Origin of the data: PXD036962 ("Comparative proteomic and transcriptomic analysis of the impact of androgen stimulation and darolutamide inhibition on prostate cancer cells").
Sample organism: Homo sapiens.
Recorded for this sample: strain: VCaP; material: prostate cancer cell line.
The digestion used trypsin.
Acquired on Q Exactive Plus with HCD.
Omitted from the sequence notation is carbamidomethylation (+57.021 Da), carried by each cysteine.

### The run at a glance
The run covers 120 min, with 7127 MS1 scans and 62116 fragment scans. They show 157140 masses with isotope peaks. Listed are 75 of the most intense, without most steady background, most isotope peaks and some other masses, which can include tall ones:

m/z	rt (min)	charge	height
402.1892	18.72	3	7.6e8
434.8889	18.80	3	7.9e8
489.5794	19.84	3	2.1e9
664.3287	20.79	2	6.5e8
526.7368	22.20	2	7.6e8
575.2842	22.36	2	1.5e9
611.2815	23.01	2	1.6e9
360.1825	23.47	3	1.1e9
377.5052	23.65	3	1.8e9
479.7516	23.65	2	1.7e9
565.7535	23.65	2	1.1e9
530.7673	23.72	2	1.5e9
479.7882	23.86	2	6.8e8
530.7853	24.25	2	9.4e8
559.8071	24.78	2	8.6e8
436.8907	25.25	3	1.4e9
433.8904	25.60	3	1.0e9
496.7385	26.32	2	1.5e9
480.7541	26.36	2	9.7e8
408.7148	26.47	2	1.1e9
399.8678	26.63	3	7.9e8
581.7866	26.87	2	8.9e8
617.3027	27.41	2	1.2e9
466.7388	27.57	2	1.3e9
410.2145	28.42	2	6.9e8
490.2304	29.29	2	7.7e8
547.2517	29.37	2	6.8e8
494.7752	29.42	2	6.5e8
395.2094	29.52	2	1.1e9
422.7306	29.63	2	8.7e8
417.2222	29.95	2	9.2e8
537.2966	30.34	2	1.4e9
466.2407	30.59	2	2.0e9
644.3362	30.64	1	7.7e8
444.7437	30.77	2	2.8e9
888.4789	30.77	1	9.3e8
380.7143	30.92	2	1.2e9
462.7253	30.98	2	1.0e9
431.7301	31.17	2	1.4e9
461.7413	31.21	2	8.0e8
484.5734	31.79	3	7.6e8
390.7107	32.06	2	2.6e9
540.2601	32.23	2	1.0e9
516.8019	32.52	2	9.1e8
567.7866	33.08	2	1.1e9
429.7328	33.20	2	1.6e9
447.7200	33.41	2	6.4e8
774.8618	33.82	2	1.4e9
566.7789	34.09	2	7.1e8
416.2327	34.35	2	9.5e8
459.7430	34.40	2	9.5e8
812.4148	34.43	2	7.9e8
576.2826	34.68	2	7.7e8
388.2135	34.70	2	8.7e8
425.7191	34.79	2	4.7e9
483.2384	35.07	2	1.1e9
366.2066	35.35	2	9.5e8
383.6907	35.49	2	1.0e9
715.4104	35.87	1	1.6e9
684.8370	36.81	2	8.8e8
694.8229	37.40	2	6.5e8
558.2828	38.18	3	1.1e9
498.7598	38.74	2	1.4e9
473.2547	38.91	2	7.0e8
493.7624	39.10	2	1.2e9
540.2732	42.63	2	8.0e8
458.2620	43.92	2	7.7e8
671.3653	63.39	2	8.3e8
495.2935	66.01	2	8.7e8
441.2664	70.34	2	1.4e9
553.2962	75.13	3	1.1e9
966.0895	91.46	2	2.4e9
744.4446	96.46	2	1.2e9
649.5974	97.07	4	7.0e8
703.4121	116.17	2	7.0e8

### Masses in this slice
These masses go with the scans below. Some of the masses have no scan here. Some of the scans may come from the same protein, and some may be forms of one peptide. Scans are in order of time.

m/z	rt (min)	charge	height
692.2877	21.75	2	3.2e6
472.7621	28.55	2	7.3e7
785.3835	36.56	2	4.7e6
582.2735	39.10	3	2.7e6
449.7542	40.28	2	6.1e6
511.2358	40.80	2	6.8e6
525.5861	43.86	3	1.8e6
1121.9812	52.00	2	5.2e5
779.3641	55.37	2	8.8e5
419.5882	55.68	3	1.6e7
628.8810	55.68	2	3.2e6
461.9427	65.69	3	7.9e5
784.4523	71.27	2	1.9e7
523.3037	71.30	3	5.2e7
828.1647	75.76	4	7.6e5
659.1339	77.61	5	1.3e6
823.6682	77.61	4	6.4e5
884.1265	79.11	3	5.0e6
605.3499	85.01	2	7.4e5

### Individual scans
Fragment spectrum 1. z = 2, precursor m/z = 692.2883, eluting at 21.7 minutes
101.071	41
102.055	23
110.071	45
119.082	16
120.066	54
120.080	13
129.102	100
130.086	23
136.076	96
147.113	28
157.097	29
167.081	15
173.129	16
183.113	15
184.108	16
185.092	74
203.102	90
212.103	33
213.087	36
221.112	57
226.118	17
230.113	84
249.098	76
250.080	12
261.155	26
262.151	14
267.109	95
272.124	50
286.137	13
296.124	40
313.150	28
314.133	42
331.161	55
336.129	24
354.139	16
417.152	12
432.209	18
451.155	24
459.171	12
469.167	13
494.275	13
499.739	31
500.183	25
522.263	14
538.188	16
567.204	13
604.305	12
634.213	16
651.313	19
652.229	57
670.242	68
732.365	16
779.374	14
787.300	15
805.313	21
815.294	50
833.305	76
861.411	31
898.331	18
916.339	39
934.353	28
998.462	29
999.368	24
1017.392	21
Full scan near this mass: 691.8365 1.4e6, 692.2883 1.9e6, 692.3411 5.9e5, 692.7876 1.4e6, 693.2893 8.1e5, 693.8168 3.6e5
Peak identities: 120.066 y1 +T, 221.112 y2 +T, 267.109 b2 +EH, 354.139 b3 +S, 469.167 b4 +D, 670.242 b6 +SN, 833.305 b7 +Y, 417.152 b7^2+, 934.353 b8 +T, 203.102 y2-H2O, 331.161 y3-H2O, 432.209 y4-H2O, 249.098 b2-H2O, 336.129 b3-H2O, 451.155 b4-H2O, 538.188 b5-H2O, 652.229 b6-H2O, 815.294 b7-H2O, 916.339 b8-H2O, 459.171 b8-NH3^2+, 1017.392 b9-H2O, 102.055 a1, 805.313 a7, 212.103 int. TQ-H2O, 230.113 int. TQ, 101.071 imm. Q, 110.071 imm. H, 136.076 imm. Y
Possible identities:
- EHSDSNYTTQTT [high, 99%]
From: Selenocysteine insertion sequence-binding protein 2-like (SECISBP2L, Q93073)
Looks chimeric with: GVDLHEQSQQNK/2 at m/z 691.84, with 147.113 y1, 157.097 b2, 261.155 y2, 272.124 b3, 522.263 b5, 604.305 y5, 651.313 b6, 732.365 y6, 861.411 y7, 998.462 y8

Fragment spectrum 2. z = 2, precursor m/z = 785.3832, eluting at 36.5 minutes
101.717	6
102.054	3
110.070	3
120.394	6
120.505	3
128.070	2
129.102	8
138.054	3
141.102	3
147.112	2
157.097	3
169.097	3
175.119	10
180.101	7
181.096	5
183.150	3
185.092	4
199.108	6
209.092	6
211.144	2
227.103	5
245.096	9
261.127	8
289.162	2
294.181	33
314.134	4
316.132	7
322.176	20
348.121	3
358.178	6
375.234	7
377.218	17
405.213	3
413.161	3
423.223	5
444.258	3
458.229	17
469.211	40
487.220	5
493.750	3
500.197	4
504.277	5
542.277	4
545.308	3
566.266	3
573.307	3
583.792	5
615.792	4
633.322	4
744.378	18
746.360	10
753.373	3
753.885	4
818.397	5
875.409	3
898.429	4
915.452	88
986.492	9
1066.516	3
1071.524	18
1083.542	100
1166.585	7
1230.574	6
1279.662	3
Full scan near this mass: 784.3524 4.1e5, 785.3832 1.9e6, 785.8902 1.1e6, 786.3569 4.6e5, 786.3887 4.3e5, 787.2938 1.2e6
Peak identities: 175.119 y1 +R, 375.234 y3 +TV, 504.277 y4 +E, 633.322 y5 +E, 818.397 y7 +GQ, 915.452 y8 +P, 458.229 y8^2+, 986.492 y9 +A, 493.750 y9^2+, 1083.542 y10 +P, 542.277 y10^2+, 1230.574 y11 +M(ox), 615.792 y11^2+, 227.103 b2 +EP, 487.220 b4 +IM(ox), 898.429 y8-NH3, 1066.516 y10-NH3, 1166.585 y11-CH4SO, 583.792 y11-CH4SO^2+, 1279.662 y12-CH4SO, 209.092 b2-H2O, 322.176 b3-H2O, 423.223 b4-CH4SO, 469.211 b4-H2O, 566.266 b5-H2O, 102.054 a1, 199.108 a2, 141.102 int. PA-CO, 169.097 int. PA, 183.150 int. PI-CO, 211.144 int. PI, 245.096 int. M(ox)P, 261.127 int. IM(ox), 316.132 int. M(ox)PA, 358.178 int. PIM(ox)
Possible identities:
- EPIM(ox)PAPGQEETVR [high, 99%]
From: Lipoma-preferred partner (LPP, Q93052)

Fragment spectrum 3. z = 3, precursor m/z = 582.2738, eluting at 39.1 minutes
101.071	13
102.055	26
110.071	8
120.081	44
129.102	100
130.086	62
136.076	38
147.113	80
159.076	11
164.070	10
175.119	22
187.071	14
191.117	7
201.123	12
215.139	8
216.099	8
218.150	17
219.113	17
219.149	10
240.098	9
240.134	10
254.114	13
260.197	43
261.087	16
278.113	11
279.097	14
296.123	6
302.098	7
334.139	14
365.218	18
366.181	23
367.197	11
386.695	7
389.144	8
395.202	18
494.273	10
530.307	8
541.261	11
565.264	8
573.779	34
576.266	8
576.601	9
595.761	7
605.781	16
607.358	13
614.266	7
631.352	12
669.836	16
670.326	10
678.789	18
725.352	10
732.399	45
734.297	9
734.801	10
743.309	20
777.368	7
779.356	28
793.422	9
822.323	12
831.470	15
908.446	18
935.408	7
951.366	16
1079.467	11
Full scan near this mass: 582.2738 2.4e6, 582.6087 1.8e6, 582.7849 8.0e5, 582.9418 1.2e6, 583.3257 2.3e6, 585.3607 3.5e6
Peak identities: 147.113 y1 +K, 260.197 y2 +I, 541.261 y8^2+, 605.781 y9^2+ +E, 669.836 y10^2+ +K, 777.368 y12^2+ +SQ, 279.097 b2 +(fo)-YS, 614.266 b9^2+, 678.789 b10^2+ +E, 743.309 b11^2+ +E, 129.102 y1-H2O, 130.086 y1-NH3, 725.352 y11-NH3^2+, 261.087 b2-H2O, 389.144 b3-H2O, 734.297 b11-H2O^2+, 734.801 b11-NH3^2+, 164.070 a1, 576.266 p-H2O^3+, 576.601 p-NH3^3+, 101.071 imm. Q, 102.055 imm. E, 136.076 imm. Y
Possible identities:
- (fo)-YSQKEDRYEEEIK [fairly high, 85%]
From: Tropomyosin alpha-1 chain (TPM1, P09493)

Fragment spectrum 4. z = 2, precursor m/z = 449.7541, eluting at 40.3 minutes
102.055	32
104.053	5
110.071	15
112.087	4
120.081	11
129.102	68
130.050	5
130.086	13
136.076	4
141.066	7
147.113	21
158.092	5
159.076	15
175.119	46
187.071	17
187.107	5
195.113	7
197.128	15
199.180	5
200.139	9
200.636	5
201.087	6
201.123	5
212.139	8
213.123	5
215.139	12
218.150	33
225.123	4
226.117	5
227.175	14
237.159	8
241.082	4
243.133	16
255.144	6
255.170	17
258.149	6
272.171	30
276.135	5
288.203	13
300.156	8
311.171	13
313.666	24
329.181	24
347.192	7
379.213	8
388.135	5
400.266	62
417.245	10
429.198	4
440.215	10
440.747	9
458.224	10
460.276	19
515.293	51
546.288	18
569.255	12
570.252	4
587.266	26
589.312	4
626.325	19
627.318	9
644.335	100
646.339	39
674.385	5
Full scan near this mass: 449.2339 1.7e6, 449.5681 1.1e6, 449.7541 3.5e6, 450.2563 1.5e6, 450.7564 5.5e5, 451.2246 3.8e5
Peak identities: 175.119 y1 +R, 288.203 y2 +L, 417.245 y3 +E, 546.288 y4 +E, 674.385 y5 +K, 225.123 b2 +(pyro)-QL, 158.092 y1-NH3, 329.181 y5-NH3^2+, 197.128 a2, 440.747 p-H2O^2+, 102.055 imm. E, 112.087 imm. R-NH3
Possible identities:
- (pyro)-QLKEELR [fairly high, 90%]
From: Transcriptional repressor p66-alpha (GATAD2A, Q86YP4)
Looks chimeric with: KAEEELGELEAK/3 at m/z 449.23, with 147.113 y1, 200.139 b2, 218.150 y2, 347.192 y3, 458.224 b4, 460.276 y4, 587.266 b5, 646.339 y6

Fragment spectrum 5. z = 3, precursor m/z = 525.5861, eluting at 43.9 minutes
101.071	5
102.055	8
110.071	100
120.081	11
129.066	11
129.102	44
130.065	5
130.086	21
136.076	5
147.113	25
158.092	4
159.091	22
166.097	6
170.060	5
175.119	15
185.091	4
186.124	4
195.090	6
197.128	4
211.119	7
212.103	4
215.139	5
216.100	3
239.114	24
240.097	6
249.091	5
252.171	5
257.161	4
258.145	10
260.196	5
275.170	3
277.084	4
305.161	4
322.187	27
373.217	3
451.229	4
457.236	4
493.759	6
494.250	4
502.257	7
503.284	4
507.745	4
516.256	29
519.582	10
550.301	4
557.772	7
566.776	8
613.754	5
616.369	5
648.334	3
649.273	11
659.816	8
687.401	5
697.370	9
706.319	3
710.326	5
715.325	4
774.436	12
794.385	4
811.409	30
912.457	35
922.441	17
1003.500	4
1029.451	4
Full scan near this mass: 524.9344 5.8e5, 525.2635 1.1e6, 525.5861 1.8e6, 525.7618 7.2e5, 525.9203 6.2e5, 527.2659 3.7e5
Peak identities: 147.113 y1 +K, 260.196 y2 +L, 616.369 y5 +REA, 373.217 y6^2+ +E, 1003.500 y8 +EE, 502.257 y8^2+, 566.776 y9^2+ +E, 659.816 y10^2+ +W, 129.102 y1-H2O, 130.086 y1-NH3, 557.772 y9-H2O^2+, 715.325 y11-NH3^2+, 239.114 b2-H2O, 240.097 b2-NH3, 613.754 b9-H2O^2+, 649.273 b10-H2O^2+, 706.319 b11-NH3^2+, 101.071 a1, 519.582 p-H2O^3+, 102.055 imm. E, 159.091 imm. W
Possible identities:
- QQWEEEEREALK [high, 99%]
From: Coiled-coil domain-containing protein 174 (CCDC174, Q6PII3)

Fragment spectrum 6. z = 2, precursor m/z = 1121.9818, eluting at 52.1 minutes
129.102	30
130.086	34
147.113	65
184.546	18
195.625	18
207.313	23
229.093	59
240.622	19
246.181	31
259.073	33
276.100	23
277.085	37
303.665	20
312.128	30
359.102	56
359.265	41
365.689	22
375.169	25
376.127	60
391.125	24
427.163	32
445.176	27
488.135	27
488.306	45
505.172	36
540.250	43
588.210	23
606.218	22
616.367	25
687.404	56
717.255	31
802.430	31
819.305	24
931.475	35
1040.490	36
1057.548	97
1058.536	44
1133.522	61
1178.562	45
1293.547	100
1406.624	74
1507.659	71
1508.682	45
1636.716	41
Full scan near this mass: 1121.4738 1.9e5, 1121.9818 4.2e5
Peak identities: 147.113 y1 +K, 246.181 y2 +V, 359.265 y3 +L, 488.306 y4 +E, 616.367 y5 +Q, 687.404 y6 +A, 802.430 y7 +D, 931.475 y8 +E, 1133.522 y10 +SD, 1293.547 y11 +C, 229.093 b2 +NN, 376.127 b3 +M(ox), 505.172 b4 +E, 606.218 b5 +T, 129.102 y1-H2O, 130.086 y1-NH3, 312.128 b3-CH4SO, 359.102 b3-NH3, 588.210 b5-H2O, 717.255 b6-H2O, 259.073 int. M(ox)E-H2O, 277.085 int. M(ox)E, 375.169 int. TLC, 391.125 int. NM(ox)E
Possible identities:
- NNM(ox)ETETLCSDEDAQELVK at M+1 [high, 99%]
From: Rap guanine nucleotide exchange factor 6 (RAPGEF6, Q8TEU7)

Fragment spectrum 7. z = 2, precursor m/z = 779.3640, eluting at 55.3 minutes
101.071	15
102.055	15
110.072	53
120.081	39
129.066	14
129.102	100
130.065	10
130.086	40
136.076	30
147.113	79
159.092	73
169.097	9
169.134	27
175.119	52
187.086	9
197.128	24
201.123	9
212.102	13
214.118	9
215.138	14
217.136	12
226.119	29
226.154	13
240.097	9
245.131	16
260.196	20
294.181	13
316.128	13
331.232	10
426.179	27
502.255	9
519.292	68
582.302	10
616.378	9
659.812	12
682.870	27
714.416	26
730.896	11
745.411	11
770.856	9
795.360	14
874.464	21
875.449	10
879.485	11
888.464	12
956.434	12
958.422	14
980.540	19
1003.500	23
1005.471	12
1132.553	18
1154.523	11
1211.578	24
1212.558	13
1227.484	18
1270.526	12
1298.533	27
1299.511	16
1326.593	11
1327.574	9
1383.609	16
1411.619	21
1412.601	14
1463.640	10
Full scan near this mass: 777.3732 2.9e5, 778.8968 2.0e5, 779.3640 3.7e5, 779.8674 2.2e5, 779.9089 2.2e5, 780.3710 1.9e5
Relative to scan 5, the neutral mass is about 17.02 Da lighter. The peaks in common include that scan's y1, y2, y5, y8, y8^2+ and y10^2+.
Peak identities: 147.113 y1 +K, 260.196 y2 +L, 331.232 y3 +A, 616.378 y5 +RE, 745.411 y6 +E, 874.464 y7 +E, 1003.500 y8 +E, 502.255 y8^2+, 1132.553 y9 +E, 659.812 y10^2+ +W, 240.097 b2 +(pyro)-QQ, 426.179 b3 +W, 1227.484 b9, 1298.533 b10 +A, 1411.619 b11 +L, 129.102 y1-H2O, 130.086 y1-NH3, 212.102 a2, 1270.526 a10, 1383.609 a11, 770.856 p-NH3^2+, 101.071 imm. Q, 102.055 imm. E, 159.092 imm. W
Possible identities:
- (pyro)-QQWEEEEREALK [high, 99%]
From: Coiled-coil domain-containing protein 174 (CCDC174, Q6PII3)

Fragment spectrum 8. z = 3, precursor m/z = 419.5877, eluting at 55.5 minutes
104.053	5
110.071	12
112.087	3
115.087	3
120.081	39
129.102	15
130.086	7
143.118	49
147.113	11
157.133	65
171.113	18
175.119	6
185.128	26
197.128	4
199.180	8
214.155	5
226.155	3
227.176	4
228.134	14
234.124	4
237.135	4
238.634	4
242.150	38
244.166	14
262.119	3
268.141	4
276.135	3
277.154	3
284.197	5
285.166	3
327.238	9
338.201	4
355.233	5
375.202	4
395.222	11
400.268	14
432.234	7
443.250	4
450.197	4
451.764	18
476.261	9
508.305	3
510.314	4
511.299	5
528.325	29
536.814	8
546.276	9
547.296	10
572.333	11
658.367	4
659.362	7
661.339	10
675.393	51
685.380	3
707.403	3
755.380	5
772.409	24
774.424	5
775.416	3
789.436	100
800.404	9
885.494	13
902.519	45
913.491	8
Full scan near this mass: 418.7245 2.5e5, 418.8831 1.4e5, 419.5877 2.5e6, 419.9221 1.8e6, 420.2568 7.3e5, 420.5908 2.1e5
Peak identities: 147.113 y1 +K, 244.166 y2 +P, 400.268 y3 +R, 528.325 y4 +Q, 675.393 y5 +F, 338.201 y5^2+, 789.436 y6 +N, 395.222 y6^2+, 902.519 y7 +I, 451.764 y7^2+, 508.305 y8^2+ +I, 536.814 y9^2+ +G, 572.333 y10^2+ +A, 185.128 b2 +LA, 242.150 b3 +G, 355.233 b4 +I, 129.102 y1-H2O, 130.086 y1-NH3, 226.155 y2-H2O, 510.314 y4-H2O, 511.299 y4-NH3, 658.367 y5-NH3, 772.409 y6-NH3, 885.494 y7-NH3, 443.250 y7-NH3^2+, 157.133 a2, 214.155 a3, 327.238 a4, 143.118 int. GI-CO, 171.113 int. GI, 199.180 int. II-CO, 227.176 int. II, 228.134 int. IN, 234.124 int. NF-CO, 262.119 int. NF, 276.135 int. FQ, 284.197 int. GII, 285.166 int. QR, 375.202 int. INF, 432.234 int. FQR, 546.276 int. NFQR, 112.087 imm. R-NH3, 120.081 imm. F
Possible identities:
- LAGIINFQRPK [high, 99%]
From: 26S proteasome non-ATPase regulatory subunit 12 (PSMD12, O00232)

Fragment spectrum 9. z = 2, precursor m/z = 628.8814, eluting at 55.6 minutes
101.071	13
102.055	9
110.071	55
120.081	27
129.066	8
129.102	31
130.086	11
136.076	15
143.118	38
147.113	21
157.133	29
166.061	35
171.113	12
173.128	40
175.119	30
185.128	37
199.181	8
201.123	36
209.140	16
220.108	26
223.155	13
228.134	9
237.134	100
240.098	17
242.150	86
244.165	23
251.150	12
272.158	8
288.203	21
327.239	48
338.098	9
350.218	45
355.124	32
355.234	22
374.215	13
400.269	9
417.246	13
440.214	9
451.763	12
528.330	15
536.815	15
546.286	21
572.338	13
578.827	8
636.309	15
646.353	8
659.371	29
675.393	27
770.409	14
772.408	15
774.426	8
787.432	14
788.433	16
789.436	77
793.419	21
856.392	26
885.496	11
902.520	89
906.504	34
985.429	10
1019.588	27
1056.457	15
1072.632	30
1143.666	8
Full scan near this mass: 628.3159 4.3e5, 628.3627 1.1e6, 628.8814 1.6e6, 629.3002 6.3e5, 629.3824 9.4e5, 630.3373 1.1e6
The same neutral mass as scan 8, at another charge and at about the same time. Shared peaks include that scan's y3, y4, y5, y6, y7, y7^2+, y9^2+ and y10^2+.
Peak identities: 147.113 y1 +K, 244.165 y2 +P, 400.269 y3 +R, 528.330 y4 +Q, 675.393 y5 +F, 789.436 y6 +N, 902.520 y7 +I, 451.763 y7^2+, 1072.632 y9 +GI, 536.815 y9^2+, 1143.666 y10 +A, 572.338 y10^2+, 185.128 b2 +LA, 242.150 b3 +G, 355.234 b4 +I, 129.102 y1-H2O, 130.086 y1-NH3, 772.408 y6-NH3, 885.496 y7-NH3, 157.133 a2, 327.239 a4, 101.071 imm. Q, 120.081 imm. F
Possible identities:
- LAGIINFQRPK [high, 99%]
From: 26S proteasome non-ATPase regulatory subunit 12 (PSMD12, O00232)
Looks chimeric with: VHILGSFQNIK/2 at m/z 628.36, with 237.134 b2, 350.218 b3, 793.419 y7, 906.504 y8, 1019.588 y9

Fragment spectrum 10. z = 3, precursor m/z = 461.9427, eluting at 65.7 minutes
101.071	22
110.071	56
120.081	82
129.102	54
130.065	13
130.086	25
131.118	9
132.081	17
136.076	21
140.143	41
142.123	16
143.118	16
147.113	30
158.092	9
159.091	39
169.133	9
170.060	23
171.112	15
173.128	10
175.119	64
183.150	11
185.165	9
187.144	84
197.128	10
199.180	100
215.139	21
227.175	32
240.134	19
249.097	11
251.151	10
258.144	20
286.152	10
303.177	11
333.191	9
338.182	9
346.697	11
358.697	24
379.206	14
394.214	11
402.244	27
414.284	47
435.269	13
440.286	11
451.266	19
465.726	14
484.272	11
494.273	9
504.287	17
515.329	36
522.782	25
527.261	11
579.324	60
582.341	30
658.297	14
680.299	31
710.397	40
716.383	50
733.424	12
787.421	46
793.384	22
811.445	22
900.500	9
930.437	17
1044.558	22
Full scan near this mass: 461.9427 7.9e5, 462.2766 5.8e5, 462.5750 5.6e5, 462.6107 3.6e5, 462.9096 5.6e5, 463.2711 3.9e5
Peak identities: 175.119 y1 +R, 338.182 y2 +Y, 451.266 y3 +I, 579.324 y4 +Q, 716.383 y5 +H, 358.697 y5^2+, 787.421 y6 +A, 394.214 y6^2+, 900.500 y7 +L, 494.273 y8^2+ +S, 1044.558 y9 +G, 522.782 y9^2+, 227.175 b2 +IL, 158.092 y1-NH3, 199.180 a2, 240.134 int. LGS-H2O, 258.144 int. LGS, 379.206 int. HQI, 101.071 imm. Q, 110.071 imm. H, 136.076 imm. Y
Possible identities:
- ILLGSLAHQIYR [high, 99%]
From: 3-hydroxyisobutyrate dehydrogenase, mitochondrial (HIBADH, P31937)

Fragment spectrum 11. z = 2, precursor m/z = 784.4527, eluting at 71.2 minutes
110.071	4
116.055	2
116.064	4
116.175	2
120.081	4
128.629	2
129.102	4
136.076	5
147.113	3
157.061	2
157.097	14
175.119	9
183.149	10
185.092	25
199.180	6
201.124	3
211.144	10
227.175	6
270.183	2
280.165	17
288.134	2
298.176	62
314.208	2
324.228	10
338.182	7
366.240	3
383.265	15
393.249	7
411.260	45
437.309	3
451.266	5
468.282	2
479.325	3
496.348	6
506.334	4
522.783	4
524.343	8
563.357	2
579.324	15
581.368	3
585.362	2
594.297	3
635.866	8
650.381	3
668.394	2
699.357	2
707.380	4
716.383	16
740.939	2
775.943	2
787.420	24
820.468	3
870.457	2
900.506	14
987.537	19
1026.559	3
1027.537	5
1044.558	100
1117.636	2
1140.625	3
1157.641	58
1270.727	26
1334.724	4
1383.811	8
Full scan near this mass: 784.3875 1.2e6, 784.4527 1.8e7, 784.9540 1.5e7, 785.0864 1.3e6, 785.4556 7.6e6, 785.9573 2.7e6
Compared with scan 10, the neutral mass is about 184.08 Da heavier. The peaks in common include that scan's y2, y3, y4, y5, y6, y7, y9 and y9^2+. Moved by the same mass: scan 10's b2 to 411.260 (b4 here).
Peak identities: 175.119 y1 +R, 338.182 y2 +Y, 451.266 y3 +I, 579.324 y4 +Q, 716.383 y5 +H, 787.420 y6 +A, 900.506 y7 +L, 987.537 y8 +S, 1044.558 y9 +G, 522.783 y9^2+, 1157.641 y10 +L, 1270.727 y11 +L, 635.866 y11^2+, 1383.811 y12 +I, 740.939 y13^2+ +P, 185.092 b2 +SP, 298.176 b3 +I, 411.260 b4 +L, 524.343 b5 +L, 581.368 b6 +G, 668.394 b7 +S, 1117.636 b11, 699.357 y5-NH3, 1027.537 y9-NH3, 1140.625 y10-NH3, 280.165 b3-H2O, 393.249 b4-H2O, 506.334 b5-H2O, 563.357 b6-H2O, 650.381 b7-H2O, 157.097 a2, 270.183 a3, 383.265 a4, 496.348 a5, 775.943 p-NH3^2+, 183.149 int. PI-CO, 199.180 int. IL-CO, 201.124 int. SL, 211.144 int. PI, 227.175 int. IL, 324.228 int. PIL, 437.309 int. PILL, 110.071 imm. H, 136.076 imm. Y
Possible identities:
- SPILLGSLAHQIYR [high, 99%]
From: 3-hydroxyisobutyrate dehydrogenase, mitochondrial (HIBADH, P31937)

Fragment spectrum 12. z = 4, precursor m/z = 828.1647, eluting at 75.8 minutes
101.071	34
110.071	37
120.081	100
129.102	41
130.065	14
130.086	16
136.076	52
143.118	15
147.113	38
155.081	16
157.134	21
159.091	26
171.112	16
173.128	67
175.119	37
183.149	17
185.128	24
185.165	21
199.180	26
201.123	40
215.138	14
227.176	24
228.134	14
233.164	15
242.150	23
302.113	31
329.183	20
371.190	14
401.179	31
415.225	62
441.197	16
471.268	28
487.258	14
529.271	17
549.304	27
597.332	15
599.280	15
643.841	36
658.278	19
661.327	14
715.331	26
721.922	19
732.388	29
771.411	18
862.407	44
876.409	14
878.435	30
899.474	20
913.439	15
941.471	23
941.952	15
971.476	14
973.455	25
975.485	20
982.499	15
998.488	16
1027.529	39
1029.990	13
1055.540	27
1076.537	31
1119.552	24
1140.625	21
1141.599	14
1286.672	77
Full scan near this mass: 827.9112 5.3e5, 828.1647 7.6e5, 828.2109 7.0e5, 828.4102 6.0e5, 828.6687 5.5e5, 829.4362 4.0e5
Peak identities: 175.119 y1 +R, 661.327 y5, 1119.552 y9, 973.455 y17^2+, 1029.990 y18^2+ +L, 876.409 b8, 597.332 y5-CH4SO, 1055.540 y9-CH4SO, 971.476 b9-H2O, 101.071 a1, 228.134 int. LGG, 110.071 imm. H, 120.081 imm. F, 136.076 imm. Y
Possible identities:
- QESYLGPTLFLLGGNSQFVHPSHHPEIM(ox)R at M+2 [low, 60%]
From: sn-1-specific diacylglycerol lipase ABHD11 (ABHD11, Q8NFV4), if the peptide is right

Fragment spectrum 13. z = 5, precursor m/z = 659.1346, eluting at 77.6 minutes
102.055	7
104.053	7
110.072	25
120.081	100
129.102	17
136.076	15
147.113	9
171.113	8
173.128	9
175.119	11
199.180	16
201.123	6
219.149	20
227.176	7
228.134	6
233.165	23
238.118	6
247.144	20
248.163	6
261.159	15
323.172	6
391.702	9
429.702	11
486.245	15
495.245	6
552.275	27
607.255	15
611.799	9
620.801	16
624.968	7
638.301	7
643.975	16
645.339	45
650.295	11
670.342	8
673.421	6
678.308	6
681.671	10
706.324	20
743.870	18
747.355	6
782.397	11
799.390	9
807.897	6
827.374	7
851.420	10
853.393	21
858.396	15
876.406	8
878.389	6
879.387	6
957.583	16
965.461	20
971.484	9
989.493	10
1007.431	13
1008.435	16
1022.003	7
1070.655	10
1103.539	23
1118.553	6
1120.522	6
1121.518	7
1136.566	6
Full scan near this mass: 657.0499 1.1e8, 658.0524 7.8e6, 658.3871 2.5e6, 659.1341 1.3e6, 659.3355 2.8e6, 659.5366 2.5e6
Peak identities: 175.119 y1 +R, 645.339 y5, 323.172 y5^2+, 782.397 y6 +H, 391.702 y6^2+, 1103.539 y9 +PSH, 552.275 y9^2+, 620.801 y10^2+ +H, 670.342 y11^2+ +V, 743.870 y12^2+ +F, 807.897 y13^2+ +Q, 851.420 y14^2+ +S, 624.968 y16^3+ +GN, 965.461 y17^2+ +G, 643.975 y17^3+, 1022.003 y18^2+ +L, 681.671 y18^3+, 678.308 b6, 876.406 b8 +PT, 989.493 b9 +L, 1136.566 b10 +F, 611.799 y10-H2O^2+, 799.390 y13-NH3^2+, 858.396 b8-H2O, 971.484 b9-H2O, 1118.553 b10-H2O, 171.113 int. LG, 199.180 int. LL-CO, 219.149 int. FV-CO, 227.176 int. LL, 228.134 int. LGG, 233.165 int. LF-CO, 247.144 int. FV, 261.159 int. LF, 102.055 imm. E, 104.053 imm. M, 110.072 imm. H, 120.081 imm. F, 136.076 imm. Y
Possible identities:
- QESYLGPTLFLLGGNSQFVHPSHHPEIMR [high, 99%]
From: sn-1-specific diacylglycerol lipase ABHD11 (ABHD11, Q8NFV4)

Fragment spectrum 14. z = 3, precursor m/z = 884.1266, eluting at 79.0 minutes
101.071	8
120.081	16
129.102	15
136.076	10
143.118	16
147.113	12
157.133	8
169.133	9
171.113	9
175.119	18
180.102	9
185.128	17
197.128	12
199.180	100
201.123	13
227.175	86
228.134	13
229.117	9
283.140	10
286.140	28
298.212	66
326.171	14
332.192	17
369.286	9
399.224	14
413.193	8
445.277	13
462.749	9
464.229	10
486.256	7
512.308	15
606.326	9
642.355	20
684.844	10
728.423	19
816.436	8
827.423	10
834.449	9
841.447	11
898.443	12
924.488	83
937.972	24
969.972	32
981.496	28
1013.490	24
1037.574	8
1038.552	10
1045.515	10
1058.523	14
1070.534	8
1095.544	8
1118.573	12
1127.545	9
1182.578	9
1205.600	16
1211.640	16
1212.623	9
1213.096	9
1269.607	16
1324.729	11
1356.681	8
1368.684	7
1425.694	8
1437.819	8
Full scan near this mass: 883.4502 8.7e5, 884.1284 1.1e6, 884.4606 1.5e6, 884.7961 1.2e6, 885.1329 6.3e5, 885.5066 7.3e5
Peak identities: 175.119 y1 +R, 464.229 y4 +AAM(ox), 898.443 y8, 1045.515 y9 +F, 1182.578 y10 +H, 1269.607 y11 +S, 1368.684 y12 +V, 684.844 y12^2+, 1425.694 y13 +G, 969.972 y18^2+, 1013.490 y19^2+ +S, 1127.545 y21^2+ +DI, 227.175 b2 +LI, 298.212 b3 +A, 512.308 b5 +VD, 834.449 y8-CH4SO, 1118.573 y10-CH4SO, 1205.600 y11-CH4SO, 937.972 y18-CH4SO^2+, 981.496 y19-CH4SO^2+, 1095.544 y21-CH4SO^2+, 199.180 a2, 143.118 int. AV-CO, 169.133 int. PV-CO, 171.113 int. AV, 197.128 int. PV, 201.123 int. IS, 229.117 int. DI, 286.140 int. AVD, 326.171 int. PVE, 399.224 int. IAVD, 120.081 imm. F, 136.076 imm. Y
Possible identities:
- LIAVDISPVESTGVSHFATYVAAM(ox)R [high, 99%]
From: sn-1-specific diacylglycerol lipase ABHD11 (ABHD11, Q8NFV4)
Looks chimeric with: ALESPERPFLAILGGAK/2 at m/z 885.00, with 147.113 y1, 185.128 b2, 332.192 y4, 445.277 y5, 1211.640 b11, 1324.729 b12, 1437.819 b13

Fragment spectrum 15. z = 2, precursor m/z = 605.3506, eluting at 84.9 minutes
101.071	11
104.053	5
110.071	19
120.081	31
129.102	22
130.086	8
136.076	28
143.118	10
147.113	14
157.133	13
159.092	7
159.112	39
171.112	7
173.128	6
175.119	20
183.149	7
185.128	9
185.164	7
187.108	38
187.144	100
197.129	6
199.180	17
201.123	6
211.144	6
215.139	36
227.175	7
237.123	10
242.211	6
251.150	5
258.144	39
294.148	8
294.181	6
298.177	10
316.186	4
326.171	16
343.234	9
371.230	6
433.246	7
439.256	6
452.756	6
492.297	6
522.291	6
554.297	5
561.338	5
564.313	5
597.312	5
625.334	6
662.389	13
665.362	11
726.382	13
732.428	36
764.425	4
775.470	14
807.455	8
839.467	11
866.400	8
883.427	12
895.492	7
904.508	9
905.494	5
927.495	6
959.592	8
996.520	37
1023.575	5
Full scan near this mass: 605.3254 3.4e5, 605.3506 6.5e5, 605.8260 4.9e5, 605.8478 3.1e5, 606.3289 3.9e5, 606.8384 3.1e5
Peak identities: 147.113 y1 +K, 294.148 y2 +M(ox), 554.297 y4 +FL, 625.334 y5 +A, 726.382 y6 +T, 839.467 y7 +I, 1023.575 y9 +AI, 187.108 b2 +SV, 258.144 b3 +A, 371.230 b4 +I, 129.102 y1-H2O, 130.086 y1-NH3, 561.338 y5-CH4SO, 662.389 y6-CH4SO, 775.470 y7-CH4SO, 959.592 y9-CH4SO, 159.112 a2, 343.234 a4, 433.246 int. ITAF, 104.053 imm. M, 120.081 imm. F
Possible identities:
- SVAIITAFLM(ox)K [high, 99%]
From: Dual specificity protein phosphatase 12 (DUSP12, Q9UNI6)

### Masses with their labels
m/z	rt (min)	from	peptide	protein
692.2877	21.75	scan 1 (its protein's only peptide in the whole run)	EHSDSNYTTQTT	SECISBP2L (rests on one peptide)
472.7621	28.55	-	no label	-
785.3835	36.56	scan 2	EPIM(ox)PAPGQEETVR	LPP
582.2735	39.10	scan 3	(fo)-YSQKEDRYEEEIK	TPM1
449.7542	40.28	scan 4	(pyro)-QLKEELR	GATAD2A
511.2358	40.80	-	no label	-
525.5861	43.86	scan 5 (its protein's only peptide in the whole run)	QQWEEEEREALK	CCDC174 (rests on one peptide)
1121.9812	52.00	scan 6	NNM(ox)ETETLCSDEDAQELVK at M+1	RAPGEF6
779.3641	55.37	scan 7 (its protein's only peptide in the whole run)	(pyro)-QQWEEEEREALK	CCDC174 (rests on one peptide)
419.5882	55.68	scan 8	LAGIINFQRPK	PSMD12
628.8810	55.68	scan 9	LAGIINFQRPK	PSMD12
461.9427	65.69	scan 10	ILLGSLAHQIYR	HIBADH
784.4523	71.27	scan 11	SPILLGSLAHQIYR	HIBADH
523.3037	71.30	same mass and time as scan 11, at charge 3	SPILLGSLAHQIYR	HIBADH
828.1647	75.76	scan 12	QESYLGPTLFLLGGNSQFVHPSHHPEIM(ox)R at M+2 (uncertain)	ABHD11, if the peptide is right
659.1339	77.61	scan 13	QESYLGPTLFLLGGNSQFVHPSHHPEIMR	ABHD11
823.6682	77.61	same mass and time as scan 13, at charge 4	QESYLGPTLFLLGGNSQFVHPSHHPEIMR	ABHD11
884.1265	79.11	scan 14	LIAVDISPVESTGVSHFATYVAAM(ox)R	ABHD11
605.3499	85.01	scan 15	SVAIITAFLM(ox)K	DUSP12

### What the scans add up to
- Scans 10 and 11: 2 peptides of 3-hydroxyisobutyrate dehydrogenase, mitochondrial (HIBADH, P31937). These scans cover residues 298-311 of its 336 residues.
- Scans 13 and 14: 2 peptides of sn-1-specific diacylglycerol lipase ABHD11 (ABHD11, Q8NFV4). These scans cover residues 152-176 and 244-272 of its 306 residues. Scan 12 may belong here too.